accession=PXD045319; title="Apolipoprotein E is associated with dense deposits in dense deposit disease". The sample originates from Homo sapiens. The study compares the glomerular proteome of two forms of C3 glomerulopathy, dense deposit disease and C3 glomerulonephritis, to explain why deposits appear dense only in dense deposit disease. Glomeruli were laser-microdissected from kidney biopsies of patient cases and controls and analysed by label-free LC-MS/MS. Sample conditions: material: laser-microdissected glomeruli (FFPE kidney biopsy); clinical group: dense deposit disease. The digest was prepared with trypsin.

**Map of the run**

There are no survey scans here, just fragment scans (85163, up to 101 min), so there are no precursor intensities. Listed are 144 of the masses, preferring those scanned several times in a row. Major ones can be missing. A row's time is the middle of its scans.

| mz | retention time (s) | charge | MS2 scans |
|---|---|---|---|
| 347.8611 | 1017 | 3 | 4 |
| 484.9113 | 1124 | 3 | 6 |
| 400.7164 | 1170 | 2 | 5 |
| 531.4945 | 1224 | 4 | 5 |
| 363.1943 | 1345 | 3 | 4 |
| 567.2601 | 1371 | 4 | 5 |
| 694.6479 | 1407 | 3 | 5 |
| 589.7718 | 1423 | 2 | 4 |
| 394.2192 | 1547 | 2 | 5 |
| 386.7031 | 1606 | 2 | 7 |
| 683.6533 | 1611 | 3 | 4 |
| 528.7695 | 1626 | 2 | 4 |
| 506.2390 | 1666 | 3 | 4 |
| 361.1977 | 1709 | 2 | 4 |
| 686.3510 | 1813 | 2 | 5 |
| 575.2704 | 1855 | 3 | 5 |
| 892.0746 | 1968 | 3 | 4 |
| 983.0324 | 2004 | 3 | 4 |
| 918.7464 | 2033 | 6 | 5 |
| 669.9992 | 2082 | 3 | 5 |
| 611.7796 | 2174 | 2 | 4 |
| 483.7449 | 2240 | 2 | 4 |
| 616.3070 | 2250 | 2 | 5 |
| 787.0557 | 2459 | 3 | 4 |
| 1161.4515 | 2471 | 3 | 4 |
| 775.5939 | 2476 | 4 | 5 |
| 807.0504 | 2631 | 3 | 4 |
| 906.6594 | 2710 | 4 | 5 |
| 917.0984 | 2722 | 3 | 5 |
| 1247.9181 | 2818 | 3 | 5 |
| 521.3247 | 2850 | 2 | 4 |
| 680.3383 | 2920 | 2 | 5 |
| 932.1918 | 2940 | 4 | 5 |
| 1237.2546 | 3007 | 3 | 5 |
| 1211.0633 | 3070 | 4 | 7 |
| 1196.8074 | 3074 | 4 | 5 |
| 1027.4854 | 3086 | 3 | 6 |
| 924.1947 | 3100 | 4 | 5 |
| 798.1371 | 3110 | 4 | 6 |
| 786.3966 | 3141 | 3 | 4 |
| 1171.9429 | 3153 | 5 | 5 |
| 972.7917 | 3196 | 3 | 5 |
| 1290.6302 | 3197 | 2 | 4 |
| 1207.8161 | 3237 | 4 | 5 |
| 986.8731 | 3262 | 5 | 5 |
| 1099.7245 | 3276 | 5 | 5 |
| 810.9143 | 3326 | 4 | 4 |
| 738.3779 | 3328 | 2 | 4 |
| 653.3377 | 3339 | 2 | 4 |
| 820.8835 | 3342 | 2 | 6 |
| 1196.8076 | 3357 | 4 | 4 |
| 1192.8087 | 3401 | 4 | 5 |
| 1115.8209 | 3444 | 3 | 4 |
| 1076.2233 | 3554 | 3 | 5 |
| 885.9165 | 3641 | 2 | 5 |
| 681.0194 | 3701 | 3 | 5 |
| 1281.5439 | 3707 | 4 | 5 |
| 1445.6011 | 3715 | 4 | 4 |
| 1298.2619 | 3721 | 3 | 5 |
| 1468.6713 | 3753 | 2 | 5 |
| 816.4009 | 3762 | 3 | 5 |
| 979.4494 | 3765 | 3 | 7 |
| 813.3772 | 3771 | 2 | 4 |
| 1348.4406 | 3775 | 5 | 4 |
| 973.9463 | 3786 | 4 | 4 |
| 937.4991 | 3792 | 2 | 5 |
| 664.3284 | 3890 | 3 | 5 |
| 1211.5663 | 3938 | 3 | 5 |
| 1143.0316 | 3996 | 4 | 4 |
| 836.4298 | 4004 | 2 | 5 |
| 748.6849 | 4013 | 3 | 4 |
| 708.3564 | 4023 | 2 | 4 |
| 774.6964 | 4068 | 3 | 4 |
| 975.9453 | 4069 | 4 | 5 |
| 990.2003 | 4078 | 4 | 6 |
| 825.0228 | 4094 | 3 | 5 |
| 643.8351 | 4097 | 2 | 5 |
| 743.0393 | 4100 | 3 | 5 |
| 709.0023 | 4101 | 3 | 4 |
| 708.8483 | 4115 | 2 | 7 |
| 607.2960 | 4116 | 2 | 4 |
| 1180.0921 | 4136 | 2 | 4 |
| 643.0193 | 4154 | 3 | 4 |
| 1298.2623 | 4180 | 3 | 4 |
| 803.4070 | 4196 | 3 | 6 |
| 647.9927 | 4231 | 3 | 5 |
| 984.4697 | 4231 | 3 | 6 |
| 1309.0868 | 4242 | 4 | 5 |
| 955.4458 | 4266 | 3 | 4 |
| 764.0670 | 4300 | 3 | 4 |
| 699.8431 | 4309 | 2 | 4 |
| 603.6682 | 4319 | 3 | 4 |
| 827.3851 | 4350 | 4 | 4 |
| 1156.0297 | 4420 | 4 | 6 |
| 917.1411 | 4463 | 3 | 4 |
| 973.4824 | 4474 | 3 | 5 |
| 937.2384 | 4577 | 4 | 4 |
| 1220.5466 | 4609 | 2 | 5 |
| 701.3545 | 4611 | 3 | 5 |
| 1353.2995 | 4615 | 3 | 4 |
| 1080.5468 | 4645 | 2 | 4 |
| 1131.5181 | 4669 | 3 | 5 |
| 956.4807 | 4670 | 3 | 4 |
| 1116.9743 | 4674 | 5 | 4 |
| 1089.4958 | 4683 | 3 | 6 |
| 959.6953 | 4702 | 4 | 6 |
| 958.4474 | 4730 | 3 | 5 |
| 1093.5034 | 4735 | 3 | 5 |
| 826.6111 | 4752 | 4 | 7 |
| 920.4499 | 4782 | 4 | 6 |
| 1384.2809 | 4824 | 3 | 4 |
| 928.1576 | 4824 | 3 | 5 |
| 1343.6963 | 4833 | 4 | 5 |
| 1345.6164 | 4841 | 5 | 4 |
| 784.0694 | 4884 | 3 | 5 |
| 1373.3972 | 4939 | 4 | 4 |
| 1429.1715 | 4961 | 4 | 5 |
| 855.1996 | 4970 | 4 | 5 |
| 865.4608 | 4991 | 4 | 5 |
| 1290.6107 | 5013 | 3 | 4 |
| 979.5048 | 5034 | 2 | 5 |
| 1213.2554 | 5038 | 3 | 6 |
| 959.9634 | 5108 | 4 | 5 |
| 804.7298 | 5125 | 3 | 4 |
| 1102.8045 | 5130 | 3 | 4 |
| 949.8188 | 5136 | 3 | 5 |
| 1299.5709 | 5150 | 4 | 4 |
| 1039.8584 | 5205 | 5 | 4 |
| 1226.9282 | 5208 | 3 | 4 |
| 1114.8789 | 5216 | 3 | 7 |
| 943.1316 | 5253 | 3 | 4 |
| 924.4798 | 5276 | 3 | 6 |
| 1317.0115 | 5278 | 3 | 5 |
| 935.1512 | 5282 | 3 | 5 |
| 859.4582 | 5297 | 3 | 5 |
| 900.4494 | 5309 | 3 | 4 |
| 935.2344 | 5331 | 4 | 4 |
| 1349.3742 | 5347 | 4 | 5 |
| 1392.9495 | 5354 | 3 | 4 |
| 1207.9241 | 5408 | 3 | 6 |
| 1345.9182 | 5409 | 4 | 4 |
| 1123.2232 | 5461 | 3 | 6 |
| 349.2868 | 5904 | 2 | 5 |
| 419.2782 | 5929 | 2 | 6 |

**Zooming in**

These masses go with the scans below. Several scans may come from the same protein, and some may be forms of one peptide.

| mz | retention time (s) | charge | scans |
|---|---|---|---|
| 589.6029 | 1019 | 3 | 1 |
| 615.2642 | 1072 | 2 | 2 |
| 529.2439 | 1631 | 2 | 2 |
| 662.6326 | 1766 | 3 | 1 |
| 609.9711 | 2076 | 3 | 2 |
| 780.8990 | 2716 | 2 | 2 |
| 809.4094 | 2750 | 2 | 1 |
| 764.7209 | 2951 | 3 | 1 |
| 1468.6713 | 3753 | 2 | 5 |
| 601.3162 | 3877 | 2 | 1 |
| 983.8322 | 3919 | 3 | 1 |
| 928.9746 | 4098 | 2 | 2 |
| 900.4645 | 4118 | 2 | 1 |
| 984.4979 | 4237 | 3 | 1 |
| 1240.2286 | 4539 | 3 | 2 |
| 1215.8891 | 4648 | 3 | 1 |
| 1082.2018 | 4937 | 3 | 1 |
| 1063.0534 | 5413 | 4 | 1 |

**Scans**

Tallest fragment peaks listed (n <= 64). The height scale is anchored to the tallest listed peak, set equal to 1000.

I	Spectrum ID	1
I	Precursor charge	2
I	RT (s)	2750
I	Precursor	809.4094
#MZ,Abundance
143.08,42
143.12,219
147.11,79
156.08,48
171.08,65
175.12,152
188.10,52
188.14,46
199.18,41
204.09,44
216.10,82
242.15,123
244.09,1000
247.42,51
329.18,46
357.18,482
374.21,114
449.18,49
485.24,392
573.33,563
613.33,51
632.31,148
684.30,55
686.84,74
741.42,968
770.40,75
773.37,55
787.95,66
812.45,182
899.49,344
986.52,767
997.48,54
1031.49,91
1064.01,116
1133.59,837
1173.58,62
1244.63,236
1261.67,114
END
Annotated peaks: 147.11 (y1) | 573.33 (y5) | 741.42 (y7) | 899.49 (y9) | 986.52 (y10) | 1133.59 (y11) | 244.09 (b2) | 357.18 (b3) | 485.24 (b4) | 632.31 (b5) | 1244.63 (y12-17) | 216.10 (a2) | 329.18 (a3) | 242.15 (int LQ)
Putative peptide: (cam)-ADLQFSSAPAPDTLK (prob. 0.75); alternatively anything else (prob. 0.25)

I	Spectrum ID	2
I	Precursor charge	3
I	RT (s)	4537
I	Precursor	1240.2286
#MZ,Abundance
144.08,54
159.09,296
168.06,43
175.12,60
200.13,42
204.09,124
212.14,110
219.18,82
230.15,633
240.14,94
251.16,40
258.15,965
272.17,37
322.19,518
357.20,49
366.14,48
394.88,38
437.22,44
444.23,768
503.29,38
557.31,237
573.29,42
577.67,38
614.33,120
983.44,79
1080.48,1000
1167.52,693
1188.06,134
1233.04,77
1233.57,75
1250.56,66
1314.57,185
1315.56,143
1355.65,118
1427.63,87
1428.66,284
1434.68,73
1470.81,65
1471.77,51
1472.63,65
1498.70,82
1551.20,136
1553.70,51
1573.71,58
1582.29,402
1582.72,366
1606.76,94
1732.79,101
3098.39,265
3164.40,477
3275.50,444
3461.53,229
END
Annotated peaks: 175.12 (y1) | 322.19 (y2) | 437.22 (y3) | 983.44 (y8) | 1080.48 (y9) | 1167.52 (y10) | 1314.57 (y11) | 1427.63 (y12) | 1498.70 (y13) | 3275.50 (y31) | 3461.53 (y32) | 258.15 (b2) | 444.23 (b3) | 557.31 (b4) | 614.33 (b5) | 1434.68 (y13-64) | 3098.39 (y30-64) | 240.14 (b2-18) | 230.15 (a2) | 357.20 (int WIG) | 159.09 (immonium W)
Putative peptide: (cam)-SLWIGYSFLMHTGAGDQGGGQALM(ox)SPGSC(cam)LEDFR (prob. 0.40); alternatively anything else (prob. 0.60)

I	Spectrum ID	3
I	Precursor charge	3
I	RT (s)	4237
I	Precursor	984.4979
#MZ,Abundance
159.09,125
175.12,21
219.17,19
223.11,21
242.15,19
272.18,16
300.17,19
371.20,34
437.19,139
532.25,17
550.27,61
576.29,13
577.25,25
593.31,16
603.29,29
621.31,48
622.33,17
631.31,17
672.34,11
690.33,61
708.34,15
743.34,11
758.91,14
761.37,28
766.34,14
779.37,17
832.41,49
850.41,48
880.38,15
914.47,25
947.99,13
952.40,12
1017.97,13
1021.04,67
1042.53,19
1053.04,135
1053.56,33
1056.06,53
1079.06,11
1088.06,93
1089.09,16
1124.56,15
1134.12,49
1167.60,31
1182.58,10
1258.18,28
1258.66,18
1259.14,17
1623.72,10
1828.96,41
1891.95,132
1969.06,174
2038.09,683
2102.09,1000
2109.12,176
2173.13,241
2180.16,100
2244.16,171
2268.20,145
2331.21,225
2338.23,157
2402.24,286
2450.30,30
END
Annotated peaks: 175.12 (y1) | 758.91 (y13(2+)) | 1891.95 (y16) | 2102.09 (y18) | 2173.13 (y19) | 2244.16 (y20) | 2331.21 (y21) | 2402.24 (y22) | 1258.18 (y23(2+)) | 437.19 (b3) | 550.27 (b4) | 621.31 (b5) | 708.34 (b6) | 779.37 (b7) | 850.41 (b8) | 2038.09 (y18-64) | 2109.12 (y19-64) | 2180.16 (y20-64) | 2338.23 (y22-64) | 532.25 (b4-18) | 603.29 (b5-18) | 690.33 (b6-18) | 761.37 (b7-18) | 832.41 (b8-18) | 1042.53 (b10-18) | 223.11 (a2) | 593.31 (a5) | 272.18 (int WL-28) | 300.17 (int WL) | 159.09 (immonium W)
Putative peptide: SYWLASAAPLPMM(ox)PLSEEAIRPYVSR (prob. 0.50); alternatively SYWLASAAPLPM(ox)MPLSEEAIRPYVSR (prob. 0.40)
These differ only in where the modification sits.

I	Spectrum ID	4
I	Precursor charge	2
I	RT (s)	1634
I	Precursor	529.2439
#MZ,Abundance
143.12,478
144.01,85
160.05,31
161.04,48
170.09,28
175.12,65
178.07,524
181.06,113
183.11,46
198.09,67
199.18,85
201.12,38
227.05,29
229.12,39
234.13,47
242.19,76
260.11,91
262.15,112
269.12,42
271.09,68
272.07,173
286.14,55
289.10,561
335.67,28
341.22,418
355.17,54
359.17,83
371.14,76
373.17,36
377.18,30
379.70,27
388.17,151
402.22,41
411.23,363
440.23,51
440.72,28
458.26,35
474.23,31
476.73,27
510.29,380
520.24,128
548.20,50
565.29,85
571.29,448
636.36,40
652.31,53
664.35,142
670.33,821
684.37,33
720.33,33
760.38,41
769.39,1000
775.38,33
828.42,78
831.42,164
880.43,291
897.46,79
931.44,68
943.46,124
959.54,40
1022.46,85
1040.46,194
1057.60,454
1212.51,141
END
Annotated peaks: 269.12 (y2) | 411.23 (y3) | 510.29 (y4) | 670.33 (y5) | 335.67 (y5(2+)) | 769.39 (y6) | 897.46 (y7) | 289.10 (b2) | 388.17 (b3) | 548.20 (b4) | 476.73 (b7(2+)) | 652.31 (y5-18) | 880.43 (y7-17) | 440.23 (y7-18(2+)) | 440.72 (y7-17(2+)) | 271.09 (b2-18) | 272.07 (b2-17) | 371.14 (b3-17) | 520.24 (parent-18(2+)) | 242.19 (int VK(me)) | 260.11 (int VC(cam)) | 359.17 (int VC(cam)V) | 402.22 (int C(cam)VK(me)) | 565.29 (int C(cam)VK(me)Y)
Putative peptide: C(cam)QVC(cam)VK(me)YS (prob. 0.90)

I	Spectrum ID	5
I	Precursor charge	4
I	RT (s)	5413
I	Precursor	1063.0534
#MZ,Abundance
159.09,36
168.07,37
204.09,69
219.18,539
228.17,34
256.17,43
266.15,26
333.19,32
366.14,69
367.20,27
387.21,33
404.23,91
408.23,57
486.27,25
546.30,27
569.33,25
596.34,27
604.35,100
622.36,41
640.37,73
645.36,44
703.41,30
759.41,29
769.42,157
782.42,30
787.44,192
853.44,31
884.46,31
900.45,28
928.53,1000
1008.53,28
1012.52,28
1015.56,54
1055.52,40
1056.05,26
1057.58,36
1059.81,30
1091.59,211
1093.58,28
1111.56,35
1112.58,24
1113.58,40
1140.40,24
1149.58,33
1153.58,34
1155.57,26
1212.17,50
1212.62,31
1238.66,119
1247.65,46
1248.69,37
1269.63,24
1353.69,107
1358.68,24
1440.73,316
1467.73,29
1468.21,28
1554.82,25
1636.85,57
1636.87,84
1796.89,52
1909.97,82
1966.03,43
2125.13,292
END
Annotated peaks: 333.19 (y2) | 404.23 (y3) | 604.35 (y5) | 703.41 (y6) | 928.53 (y9) | 1091.59 (y10) | 546.30 (y10(2+)) | 1238.66 (y11) | 1353.69 (y12) | 1440.73 (y13) | 1212.62 (b12) | 1055.52 (b20(2+)) | 1212.17 (b23(2+)) | 387.21 (y3-17) | 486.27 (y4-17) | 159.09 (immonium W)
Putative peptide: ANPTVTLFPPSSEELQANK(me)ATLVC(cam)LISDFYPGAVTVAWK (prob. 0.25); alternatively ANPTVTLFPPSSE(me)ELQANKATLVC(cam)LISDFYPGAVTVAWK (prob. 0.05); alternatively ANPTVTLFPPSSEE(me)LQANKATLVC(cam)LISDFYPGAVTVAWK (prob. 0.05); alternatively anything else (prob. 0.65)
These differ only in where the modification sits.

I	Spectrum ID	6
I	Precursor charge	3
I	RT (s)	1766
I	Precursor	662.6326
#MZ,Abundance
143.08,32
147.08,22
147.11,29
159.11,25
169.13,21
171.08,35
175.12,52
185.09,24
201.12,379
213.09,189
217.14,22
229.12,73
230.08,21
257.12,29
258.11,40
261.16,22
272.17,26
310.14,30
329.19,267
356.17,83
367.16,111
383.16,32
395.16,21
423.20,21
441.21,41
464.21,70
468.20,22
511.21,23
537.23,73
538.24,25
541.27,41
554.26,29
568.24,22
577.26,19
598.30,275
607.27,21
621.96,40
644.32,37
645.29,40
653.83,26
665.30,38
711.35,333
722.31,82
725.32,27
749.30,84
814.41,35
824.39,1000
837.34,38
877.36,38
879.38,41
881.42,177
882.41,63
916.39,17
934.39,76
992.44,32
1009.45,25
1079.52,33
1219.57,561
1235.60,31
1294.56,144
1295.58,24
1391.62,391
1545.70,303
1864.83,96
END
Annotated peaks: 175.12 (y1) | 272.17 (y2) | 329.19 (y3) | 541.27 (y5) | 598.30 (y6) | 711.35 (y7) | 356.17 (y7(2+)) | 824.39 (y8) | 881.42 (y9) | 441.21 (y9(2+)) | 1009.45 (y10) | 1294.56 (y13) | 1391.62 (y14) | 1545.70 (y16) | 879.38 (y18(2+)) | 229.12 (b2) | 538.24 (b5) | 992.44 (y10-17) | 423.20 (b4-18) | 577.26 (b6-18) | 201.12 (a2) | 143.08 (int P(ox)G-28) | 171.08 (int P(ox)G) | 185.09 (int PD-28) | 213.09 (int PD) | 310.14 (int PDP) | 367.16 (int PDPG) | 383.16 (int PP(ox)GD) | 464.21 (int PDPGP) | 511.21 (int PP(ox)GDQ) | 537.23 (int PGPP(ox)GD) | 568.24 (int PP(ox)GDQG)
Putative peptide: DIPDPGPP(ox)GDQGP(ox)P(ox)GPDGPR (prob. 0.70); alternatively anything else (prob. 0.30)

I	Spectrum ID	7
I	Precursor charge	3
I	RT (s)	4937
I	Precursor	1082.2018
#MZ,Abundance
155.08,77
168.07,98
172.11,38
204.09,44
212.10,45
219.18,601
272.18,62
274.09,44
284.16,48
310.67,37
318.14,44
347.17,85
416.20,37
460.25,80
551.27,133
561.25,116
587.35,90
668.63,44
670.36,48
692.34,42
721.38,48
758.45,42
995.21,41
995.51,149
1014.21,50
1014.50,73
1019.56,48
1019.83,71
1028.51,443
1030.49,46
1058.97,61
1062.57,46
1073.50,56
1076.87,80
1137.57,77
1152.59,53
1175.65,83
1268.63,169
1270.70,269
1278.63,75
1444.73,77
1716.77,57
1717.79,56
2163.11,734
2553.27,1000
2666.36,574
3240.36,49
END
Annotated peaks: 272.18 (y2) | 1028.51 (y9) | 1716.77 (y15) | 2553.27 (y23) | 2666.36 (y24) | 416.20 (b5) | 692.34 (b7) | 1137.57 (y20-18(2+)) | 1268.63 (y23-17(2+)) | 561.25 (b6-18) | 155.08 (int GP) | 212.10 (int GPG)
Putative peptide: GFGPGYLGGFLLVLHSQTDQEPTC(cam)PLGMPR (prob. 0.60); alternatively anything else (prob. 0.40)

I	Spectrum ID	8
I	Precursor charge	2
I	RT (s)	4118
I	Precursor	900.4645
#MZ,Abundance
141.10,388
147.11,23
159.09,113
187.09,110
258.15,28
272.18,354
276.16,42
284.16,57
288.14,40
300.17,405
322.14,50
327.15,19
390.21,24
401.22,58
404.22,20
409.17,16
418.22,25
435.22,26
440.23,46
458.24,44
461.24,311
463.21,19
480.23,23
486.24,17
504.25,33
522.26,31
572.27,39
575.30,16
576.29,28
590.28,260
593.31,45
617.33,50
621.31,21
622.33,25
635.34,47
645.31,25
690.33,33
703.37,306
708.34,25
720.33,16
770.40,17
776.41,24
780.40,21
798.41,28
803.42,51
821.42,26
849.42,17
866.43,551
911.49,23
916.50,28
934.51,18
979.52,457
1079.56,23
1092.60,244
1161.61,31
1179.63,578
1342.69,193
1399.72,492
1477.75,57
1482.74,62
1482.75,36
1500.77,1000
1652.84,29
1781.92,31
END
Annotated peaks: 147.11 (y1) | 276.16 (y2) | 404.22 (y3) | 461.24 (y4) | 590.28 (y5) | 703.37 (y6) | 866.43 (y7) | 979.52 (y8) | 1092.60 (y9) | 1179.63 (y10) | 1342.69 (y11) | 1399.72 (y12) | 1500.77 (y13) | 300.17 (b2) | 401.22 (b3) | 458.24 (b4) | 621.31 (b5) | 708.34 (b6) | 821.42 (b7) | 934.51 (b8) | 258.15 (y2-18) | 572.27 (y5-18) | 1482.75 (y13-18) | 440.23 (b4-18) | 690.33 (b6-18) | 803.42 (b7-18) | 916.50 (b8-18) | 1079.56 (b9-18) | 272.18 (a2) | 593.31 (a5) | 288.14 (int WT) | 322.14 (int TGY) | 409.17 (int TGYS) | 159.09 (immonium W)
Putative peptide: LWTGYSLLYLEGQEK (prob. 0.99)

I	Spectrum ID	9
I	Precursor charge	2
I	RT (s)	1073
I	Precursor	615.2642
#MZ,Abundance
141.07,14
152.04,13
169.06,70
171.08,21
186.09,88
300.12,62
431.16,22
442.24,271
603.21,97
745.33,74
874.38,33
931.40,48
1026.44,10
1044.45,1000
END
Annotated peaks: 442.24 (y4) | 745.33 (y7) | 874.38 (y8) | 931.40 (y9) | 1044.45 (y10) | 186.09 (b2) | 1026.44 (y10-18) | 169.06 (b2-17) | 171.08 (int P(ox)G) | 300.12 (int P(ox)GE) | 431.16 (int P(ox)GEM) | 603.21 (int P(ox)GEMGD)
Putative peptide: GQP(ox)GEMGDP(ox)GPR (prob. 0.35); alternatively anything else (prob. 0.65)

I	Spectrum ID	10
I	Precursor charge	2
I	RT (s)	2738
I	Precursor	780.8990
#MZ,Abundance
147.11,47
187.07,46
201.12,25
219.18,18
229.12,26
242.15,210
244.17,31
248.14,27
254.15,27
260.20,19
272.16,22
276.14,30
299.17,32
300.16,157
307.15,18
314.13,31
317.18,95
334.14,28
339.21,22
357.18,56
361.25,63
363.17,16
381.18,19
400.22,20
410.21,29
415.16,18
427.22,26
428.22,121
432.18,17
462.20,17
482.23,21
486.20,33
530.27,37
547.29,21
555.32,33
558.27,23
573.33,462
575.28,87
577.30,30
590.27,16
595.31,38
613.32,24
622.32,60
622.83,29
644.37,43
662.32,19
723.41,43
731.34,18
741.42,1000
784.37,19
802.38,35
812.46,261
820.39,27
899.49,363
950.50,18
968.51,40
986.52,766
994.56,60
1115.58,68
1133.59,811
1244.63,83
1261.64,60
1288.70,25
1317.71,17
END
Annotated peaks: 147.11 (y1) | 260.20 (y2) | 361.25 (y3) | 573.33 (y5) | 644.37 (y6) | 741.42 (y7) | 812.46 (y8) | 899.49 (y9) | 986.52 (y10) | 1133.59 (y11) | 1261.64 (y12) | 187.07 (b2) | 300.16 (b3) | 428.22 (b4) | 575.28 (b5) | 662.32 (b6) | 820.39 (b8) | 555.32 (y5-18) | 723.41 (y7-18) | 968.51 (y10-18) | 1115.58 (y11-18) | 1244.63 (y12-17) | 622.32 (y12-18(2+)) | 410.21 (b4-18) | 731.34 (b7-18) | 802.38 (b8-18) | 272.16 (a3) | 400.22 (a4) | 547.29 (a5) | 201.12 (int DL-28) | 229.12 (int DL) | 242.15 (int LQ) | 248.14 (int QF-28) | 276.14 (int QF) | 314.13 (int PDT) | 357.18 (int DLQ) | 363.17 (int QFS) | 381.18 (int PAPD) | 427.22 (int PDTL) | 482.23 (int PAPDT) | 595.31 (int PAPDTL)
Putative peptide: ADLQFSSAPAPDTLK (prob. 0.99)

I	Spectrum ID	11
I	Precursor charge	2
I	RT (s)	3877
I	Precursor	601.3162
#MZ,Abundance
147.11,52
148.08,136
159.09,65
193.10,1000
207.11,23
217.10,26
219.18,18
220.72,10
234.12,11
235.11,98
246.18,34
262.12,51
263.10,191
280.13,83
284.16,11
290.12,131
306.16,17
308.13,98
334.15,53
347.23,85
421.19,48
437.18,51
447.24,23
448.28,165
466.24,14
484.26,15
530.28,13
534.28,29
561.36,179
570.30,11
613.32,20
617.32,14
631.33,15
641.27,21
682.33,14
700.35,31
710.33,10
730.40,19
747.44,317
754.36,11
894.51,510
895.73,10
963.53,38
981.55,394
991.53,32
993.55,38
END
Annotated peaks: 147.11 (y1) | 246.18 (y2) | 347.23 (y3) | 448.28 (y4) | 561.36 (y5) | 747.44 (y6) | 894.51 (y7) | 981.55 (y8) | 308.13 (b2) | 641.27 (b4) | 754.36 (b5) | 963.53 (y8-18) | 290.12 (b2-18) | 437.18 (b3-18) | 193.10 (a1) | 280.13 (a2) | 207.11 (int SF-28) | 217.10 (int SF-18) | 235.11 (int SF) | 306.16 (int FW-28) | 334.15 (int FW) | 421.19 (int SFW) | 447.24 (int FWL) | 534.28 (int SFWL) | 159.09 (immonium W)
Putative peptide: (cam)-YSFWLTTVK (prob. 0.85); alternatively anything else (prob. 0.15)

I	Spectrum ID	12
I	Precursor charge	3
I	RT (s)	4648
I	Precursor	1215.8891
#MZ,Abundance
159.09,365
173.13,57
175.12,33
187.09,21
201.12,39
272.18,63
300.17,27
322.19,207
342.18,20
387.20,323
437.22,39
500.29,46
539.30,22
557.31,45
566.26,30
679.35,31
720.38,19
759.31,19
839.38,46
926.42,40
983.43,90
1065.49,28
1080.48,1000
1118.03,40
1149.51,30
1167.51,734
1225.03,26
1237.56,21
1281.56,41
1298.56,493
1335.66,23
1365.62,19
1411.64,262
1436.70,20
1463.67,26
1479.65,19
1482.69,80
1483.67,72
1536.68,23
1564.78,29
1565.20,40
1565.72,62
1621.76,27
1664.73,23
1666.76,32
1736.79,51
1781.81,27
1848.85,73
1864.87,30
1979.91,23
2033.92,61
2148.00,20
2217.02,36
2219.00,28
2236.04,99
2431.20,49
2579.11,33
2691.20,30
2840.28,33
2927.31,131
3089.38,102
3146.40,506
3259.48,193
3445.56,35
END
Annotated peaks: 175.12 (y1) | 322.19 (y2) | 437.22 (y3) | 566.26 (y4) | 679.35 (y5) | 839.38 (y6) | 926.42 (y7) | 983.43 (y8) | 1080.48 (y9) | 1167.51 (y10) | 1298.56 (y11) | 1411.64 (y12) | 1482.69 (y13) | 1781.81 (y17) | 2579.11 (y25) | 1463.67 (y28(2+)) | 3089.38 (y29) | 3146.40 (y30) | 3259.48 (y31) | 3445.56 (y32) | 201.12 (b2) | 387.20 (b3) | 500.29 (b4) | 557.31 (b5) | 720.38 (b6) | 1335.66 (b11) | 1436.70 (b12) | 1564.78 (b14) | 1736.79 (b16) | 1864.87 (b17) | 1118.03 (b22(2+)) | 1149.51 (y10-18) | 1281.56 (y25-17(2+)) | 1536.68 (y29-17(2+)) | 1565.20 (y30-17(2+)) | 539.30 (b5-18) | 2217.02 (b22-18) | 173.13 (a2) | 272.18 (int LW-28) | 300.17 (int LW) | 159.09 (immonium W)
Putative peptide: SLWIGYSFLMHTGAGDQGGGQALMSPGSC(cam)LEDFR (prob. 0.99)

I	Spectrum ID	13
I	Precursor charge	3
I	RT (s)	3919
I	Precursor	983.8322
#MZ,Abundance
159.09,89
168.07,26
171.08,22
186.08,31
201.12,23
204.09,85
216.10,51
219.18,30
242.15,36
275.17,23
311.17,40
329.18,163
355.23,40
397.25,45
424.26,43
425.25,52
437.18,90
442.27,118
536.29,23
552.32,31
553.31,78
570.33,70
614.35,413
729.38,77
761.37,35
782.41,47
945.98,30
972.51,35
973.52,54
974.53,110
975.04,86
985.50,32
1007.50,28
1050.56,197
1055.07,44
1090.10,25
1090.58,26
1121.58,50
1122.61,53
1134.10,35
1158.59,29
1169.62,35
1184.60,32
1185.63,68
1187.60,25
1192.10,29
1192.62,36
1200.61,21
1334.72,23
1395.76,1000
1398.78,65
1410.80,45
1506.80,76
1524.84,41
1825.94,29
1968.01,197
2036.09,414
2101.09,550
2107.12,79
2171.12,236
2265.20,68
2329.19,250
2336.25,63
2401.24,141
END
Annotated peaks: none
Putative peptide: unidentified

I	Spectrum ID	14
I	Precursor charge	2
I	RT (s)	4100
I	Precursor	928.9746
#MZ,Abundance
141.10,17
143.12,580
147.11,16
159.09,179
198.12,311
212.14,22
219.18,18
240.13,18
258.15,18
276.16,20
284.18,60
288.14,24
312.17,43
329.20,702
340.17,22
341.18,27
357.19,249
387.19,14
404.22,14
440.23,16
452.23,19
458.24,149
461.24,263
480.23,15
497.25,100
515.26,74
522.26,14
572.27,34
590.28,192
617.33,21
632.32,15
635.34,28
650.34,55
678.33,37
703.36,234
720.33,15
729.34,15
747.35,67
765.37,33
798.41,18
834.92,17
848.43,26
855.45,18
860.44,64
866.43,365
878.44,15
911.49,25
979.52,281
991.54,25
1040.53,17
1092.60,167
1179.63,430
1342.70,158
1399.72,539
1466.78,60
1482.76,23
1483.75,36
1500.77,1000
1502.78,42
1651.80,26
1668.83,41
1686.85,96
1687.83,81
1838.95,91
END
Against scan 8, this peptide measures about 57.02 Da heavier. Shared peaks include scan 8's y6, y7, y8, y9, y10, y11, y12 and y13. Moved by the same mass: that scan's b2 to 357.19, b3 to 458.24, b4 to 515.26, b5 to 678.33, b6 to 765.37.
Annotated peaks: 147.11 (y1) | 276.16 (y2) | 404.22 (y3) | 461.24 (y4) | 590.28 (y5) | 703.36 (y6) | 866.43 (y7) | 979.52 (y8) | 1092.60 (y9) | 1179.63 (y10) | 1342.70 (y11) | 1399.72 (y12) | 1500.77 (y13) | 1686.85 (y14) | 357.19 (b2) | 458.24 (b3) | 515.26 (b4) | 678.33 (b5) | 765.37 (b6) | 878.44 (b7) | 258.15 (y2-18) | 387.19 (y3-17) | 572.27 (y5-18) | 848.43 (y7-18) | 1482.76 (y13-18) | 1483.75 (y13-17) | 1668.83 (y14-18) | 834.92 (y14-18(2+)) | 440.23 (b3-18) | 497.25 (b4-18) | 747.35 (b6-18) | 860.44 (b7-18) | 143.12 (a1) | 329.20 (a2) | 650.34 (a5) | 288.14 (int WT) | 159.09 (immonium W)
Putative peptide: (cam)-LWTGYSLLYLEGQEK (prob. 0.75); alternatively anything else (prob. 0.25)

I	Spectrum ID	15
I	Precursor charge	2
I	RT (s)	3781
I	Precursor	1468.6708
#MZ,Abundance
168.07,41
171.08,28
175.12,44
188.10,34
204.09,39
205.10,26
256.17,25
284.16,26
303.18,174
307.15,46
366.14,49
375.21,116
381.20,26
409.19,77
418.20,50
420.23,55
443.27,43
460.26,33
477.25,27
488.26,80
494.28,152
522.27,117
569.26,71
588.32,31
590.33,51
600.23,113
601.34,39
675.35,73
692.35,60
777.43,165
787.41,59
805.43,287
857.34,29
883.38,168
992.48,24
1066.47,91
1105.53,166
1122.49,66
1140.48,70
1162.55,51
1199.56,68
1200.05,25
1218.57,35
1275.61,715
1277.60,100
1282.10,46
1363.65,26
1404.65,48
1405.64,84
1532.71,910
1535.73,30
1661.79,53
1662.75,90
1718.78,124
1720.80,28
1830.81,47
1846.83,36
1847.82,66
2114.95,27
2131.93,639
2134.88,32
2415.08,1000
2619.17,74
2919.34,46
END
Annotated peaks: 175.12 (y1) | 303.18 (y3) | 418.20 (y4) | 588.32 (y6) | 675.35 (y7) | 992.48 (y10) | 1105.53 (y11) | 1162.55 (y12) | 1532.71 (y16) | 1718.78 (y18) | 1846.83 (y19) | 2131.93 (y22) | 1066.47 (y22(2+)) | 2415.08 (y25) | 2619.17 (y27) | 205.10 (b2) | 375.21 (b4) | 522.27 (b5) | 692.35 (b7) | 805.43 (b8) | 1218.57 (b12) | 1275.61 (b13) | 1404.65 (b14) | 2114.95 (b22) | 787.41 (b8-18) | 494.28 (a5) | 777.43 (a8) | 171.08 (int P(ox)G) | 284.16 (int P(ox)GL) | 569.26 (int P(ox)GLP(ox)GD) | 600.23 (int P(ox)GDQGE)
Putative peptide: GFIGFP(ox)GLP(ox)GDQGEP(ox)GSP(ox)GP(ox)P(ox)GFSGIDGAR (prob. 0.75); alternatively anything else (prob. 0.25)

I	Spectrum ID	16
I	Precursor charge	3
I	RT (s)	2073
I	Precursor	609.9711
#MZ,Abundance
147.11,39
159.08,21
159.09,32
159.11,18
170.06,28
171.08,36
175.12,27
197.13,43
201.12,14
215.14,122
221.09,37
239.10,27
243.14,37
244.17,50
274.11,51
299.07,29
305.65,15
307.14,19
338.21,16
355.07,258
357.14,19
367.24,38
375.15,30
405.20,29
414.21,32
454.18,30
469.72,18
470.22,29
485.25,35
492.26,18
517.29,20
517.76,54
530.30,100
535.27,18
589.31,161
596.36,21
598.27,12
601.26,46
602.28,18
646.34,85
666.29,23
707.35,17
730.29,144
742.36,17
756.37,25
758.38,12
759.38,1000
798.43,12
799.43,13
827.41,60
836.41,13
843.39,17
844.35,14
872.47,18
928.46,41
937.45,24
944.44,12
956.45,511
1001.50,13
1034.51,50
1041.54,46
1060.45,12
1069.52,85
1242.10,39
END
Annotated peaks: 175.12 (y1) | 492.26 (y4) | 589.31 (y5) | 646.34 (y6) | 759.38 (y7) | 872.47 (y8) | 1001.50 (y9) | 485.25 (b5) | 756.37 (b8) | 827.41 (b9) | 414.21 (b9(2+)) | 956.45 (b10) | 1069.52 (b11) | 535.27 (b11(2+)) | 742.36 (y7-17) | 405.20 (b9-18(2+)) | 469.72 (b10-18(2+)) | 928.46 (a10) | 1041.54 (a11) | 159.08 (int GT) | 171.08 (int P(ox)G) | 215.14 (int EI-28) | 243.14 (int EI)
Putative peptide: GRP(ox)GTP(ox)GTAEIP(ox)GPP(ox)GFR (prob. 0.70); alternatively anything else (prob. 0.30)

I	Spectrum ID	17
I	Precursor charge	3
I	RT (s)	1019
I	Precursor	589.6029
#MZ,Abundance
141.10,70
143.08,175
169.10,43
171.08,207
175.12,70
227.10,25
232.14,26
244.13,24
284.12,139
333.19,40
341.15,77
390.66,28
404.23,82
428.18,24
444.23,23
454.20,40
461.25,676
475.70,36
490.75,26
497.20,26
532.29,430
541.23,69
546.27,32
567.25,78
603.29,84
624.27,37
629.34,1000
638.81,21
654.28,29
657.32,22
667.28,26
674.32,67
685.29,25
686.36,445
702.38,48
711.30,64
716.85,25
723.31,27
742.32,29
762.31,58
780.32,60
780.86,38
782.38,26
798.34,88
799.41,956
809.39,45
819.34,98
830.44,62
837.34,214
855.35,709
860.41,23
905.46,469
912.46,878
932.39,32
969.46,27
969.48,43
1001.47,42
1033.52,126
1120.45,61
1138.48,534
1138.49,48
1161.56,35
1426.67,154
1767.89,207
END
Annotated peaks: 175.12 (y1) | 232.14 (y2) | 333.19 (y3) | 404.23 (y4) | 461.25 (y5) | 532.29 (y6) | 629.34 (y7) | 686.36 (y8) | 799.41 (y9) | 912.46 (y10) | 969.48 (y11) | 657.32 (y15(2+)) | 1426.67 (y16) | 171.08 (b2) | 284.12 (b3) | 341.15 (b4) | 454.20 (b5) | 567.25 (b6) | 624.27 (b7) | 711.30 (b8) | 798.34 (b9) | 855.35 (b10) | 1138.48 (b13) | 782.38 (y9-17) | 780.32 (b9-18) | 837.34 (b10-18) | 1120.45 (b13-18) | 143.08 (a2) | 141.10 (int PA-28) | 169.10 (int PA) | 227.10 (int P(ox)P(ox)) | 541.23 (int P(ox)GP(ox)P(ox)GS)
Putative peptide: GP(ox)P(ox)GP(ox)P(ox)GSSGP(ox)P(ox)GPAGATGR (prob. 0.70); alternatively anything else (prob. 0.30)

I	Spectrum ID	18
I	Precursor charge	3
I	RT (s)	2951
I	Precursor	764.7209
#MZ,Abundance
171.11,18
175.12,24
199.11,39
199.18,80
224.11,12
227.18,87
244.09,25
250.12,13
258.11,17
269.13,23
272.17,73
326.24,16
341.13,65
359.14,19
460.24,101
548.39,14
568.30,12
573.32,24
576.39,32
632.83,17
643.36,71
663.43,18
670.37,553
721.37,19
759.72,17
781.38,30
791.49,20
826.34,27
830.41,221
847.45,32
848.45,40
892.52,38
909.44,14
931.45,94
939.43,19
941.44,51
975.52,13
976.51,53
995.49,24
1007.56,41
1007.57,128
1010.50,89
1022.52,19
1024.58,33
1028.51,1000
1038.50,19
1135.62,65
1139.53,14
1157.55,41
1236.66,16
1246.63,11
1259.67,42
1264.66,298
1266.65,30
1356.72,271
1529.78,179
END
Annotated peaks: 175.12 (y1) | 272.17 (y2) | 460.24 (y4) | 573.32 (y5) | 670.37 (y6) | 830.41 (y7) | 931.45 (y8) | 1028.51 (y9) | 1157.55 (y10) | 227.18 (b2) | 326.24 (b3) | 576.39 (b5) | 791.49 (b7) | 1007.56 (b9) | 1135.62 (b10) | 1264.66 (b11) | 632.83 (b11(2+)) | 1010.50 (y9-18) | 1139.53 (y10-18) | 199.18 (a2) | 548.39 (a5) | 1236.66 (a11) | 171.11 (int LG) | 199.11 (int PT) | 244.09 (int DQ) | 258.11 (int QE) | 341.13 (int PTC(cam)-18) | 359.14 (int PTC(cam))
Putative peptide: LLVLHSQTDQEPTC(cam)PLGMPR (prob. 0.99)

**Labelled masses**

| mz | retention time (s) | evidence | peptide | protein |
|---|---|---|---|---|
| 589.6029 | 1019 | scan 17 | GP(ox)P(ox)GP(ox)P(ox)GSSGP(ox)P(ox)GPAGATGR (uncertain) | COL4A4, if the peptide is right |
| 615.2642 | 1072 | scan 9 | GQP(ox)GEMGDP(ox)GPR (only a guess) | COL4A4, if the peptide is right |
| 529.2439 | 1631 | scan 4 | C(cam)QVC(cam)VK(me)YS | COL4A4 |
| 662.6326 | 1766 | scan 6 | DIPDPGPP(ox)GDQGP(ox)P(ox)GPDGPR (uncertain) | COL4A4, if the peptide is right |
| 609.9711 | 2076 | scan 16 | GRP(ox)GTP(ox)GTAEIP(ox)GPP(ox)GFR (uncertain) | COL4A4, if the peptide is right |
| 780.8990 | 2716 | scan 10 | ADLQFSSAPAPDTLK | COL4A4 |
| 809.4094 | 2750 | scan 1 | (cam)-ADLQFSSAPAPDTLK (uncertain) | COL4A4, if the peptide is right |
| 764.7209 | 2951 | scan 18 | LLVLHSQTDQEPTC(cam)PLGMPR | COL4A4 |
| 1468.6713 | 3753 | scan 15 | GFIGFP(ox)GLP(ox)GDQGEP(ox)GSP(ox)GP(ox)P(ox)GFSGIDGAR (uncertain) | COL4A4, if the peptide is right |
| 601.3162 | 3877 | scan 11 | (cam)-YSFWLTTVK | COL4A4 |
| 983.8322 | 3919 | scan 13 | unknown | - |
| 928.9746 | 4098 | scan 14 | (cam)-LWTGYSLLYLEGQEK (uncertain) | COL4A4, if the peptide is right |
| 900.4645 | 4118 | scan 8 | LWTGYSLLYLEGQEK | COL4A4 |
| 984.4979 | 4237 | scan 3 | SYWLASAAPLPMM(ox)PLSEEAIRPYVSR (site uncertain) | COL4A4 |
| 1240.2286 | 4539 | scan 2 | (cam)-SLWIGYSFLMHTGAGDQGGGQALM(ox)SPGSC(cam)LEDFR (only a guess) | COL4A4, if the peptide is right |
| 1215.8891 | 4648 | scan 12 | SLWIGYSFLMHTGAGDQGGGQALMSPGSC(cam)LEDFR | COL4A4 |
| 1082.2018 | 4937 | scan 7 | GFGPGYLGGFLLVLHSQTDQEPTC(cam)PLGMPR (uncertain) | COL4A4, if the peptide is right |
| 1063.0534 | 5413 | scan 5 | ANPTVTLFPPSSEELQANK(me)ATLVC(cam)LISDFYPGAVTVAWK (only a guess) | Immunoglobulin lambda-1 light chain (P0DOX8) (or a close relative), if the peptide is right |

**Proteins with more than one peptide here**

- Scans 3, 4, 8, 10, 11, 12 and 18: 7 peptides of Collagen alpha-4(IV) chain (COL4A4, P53420). These scans cover residues 1467-1501, 1540-1565, 1594-1627, 1648-1671 and 1683-1690 of its 1690 residues. Scans 1, 2, 6, 7, 9, 14, 15, 16 and 17 may belong here too.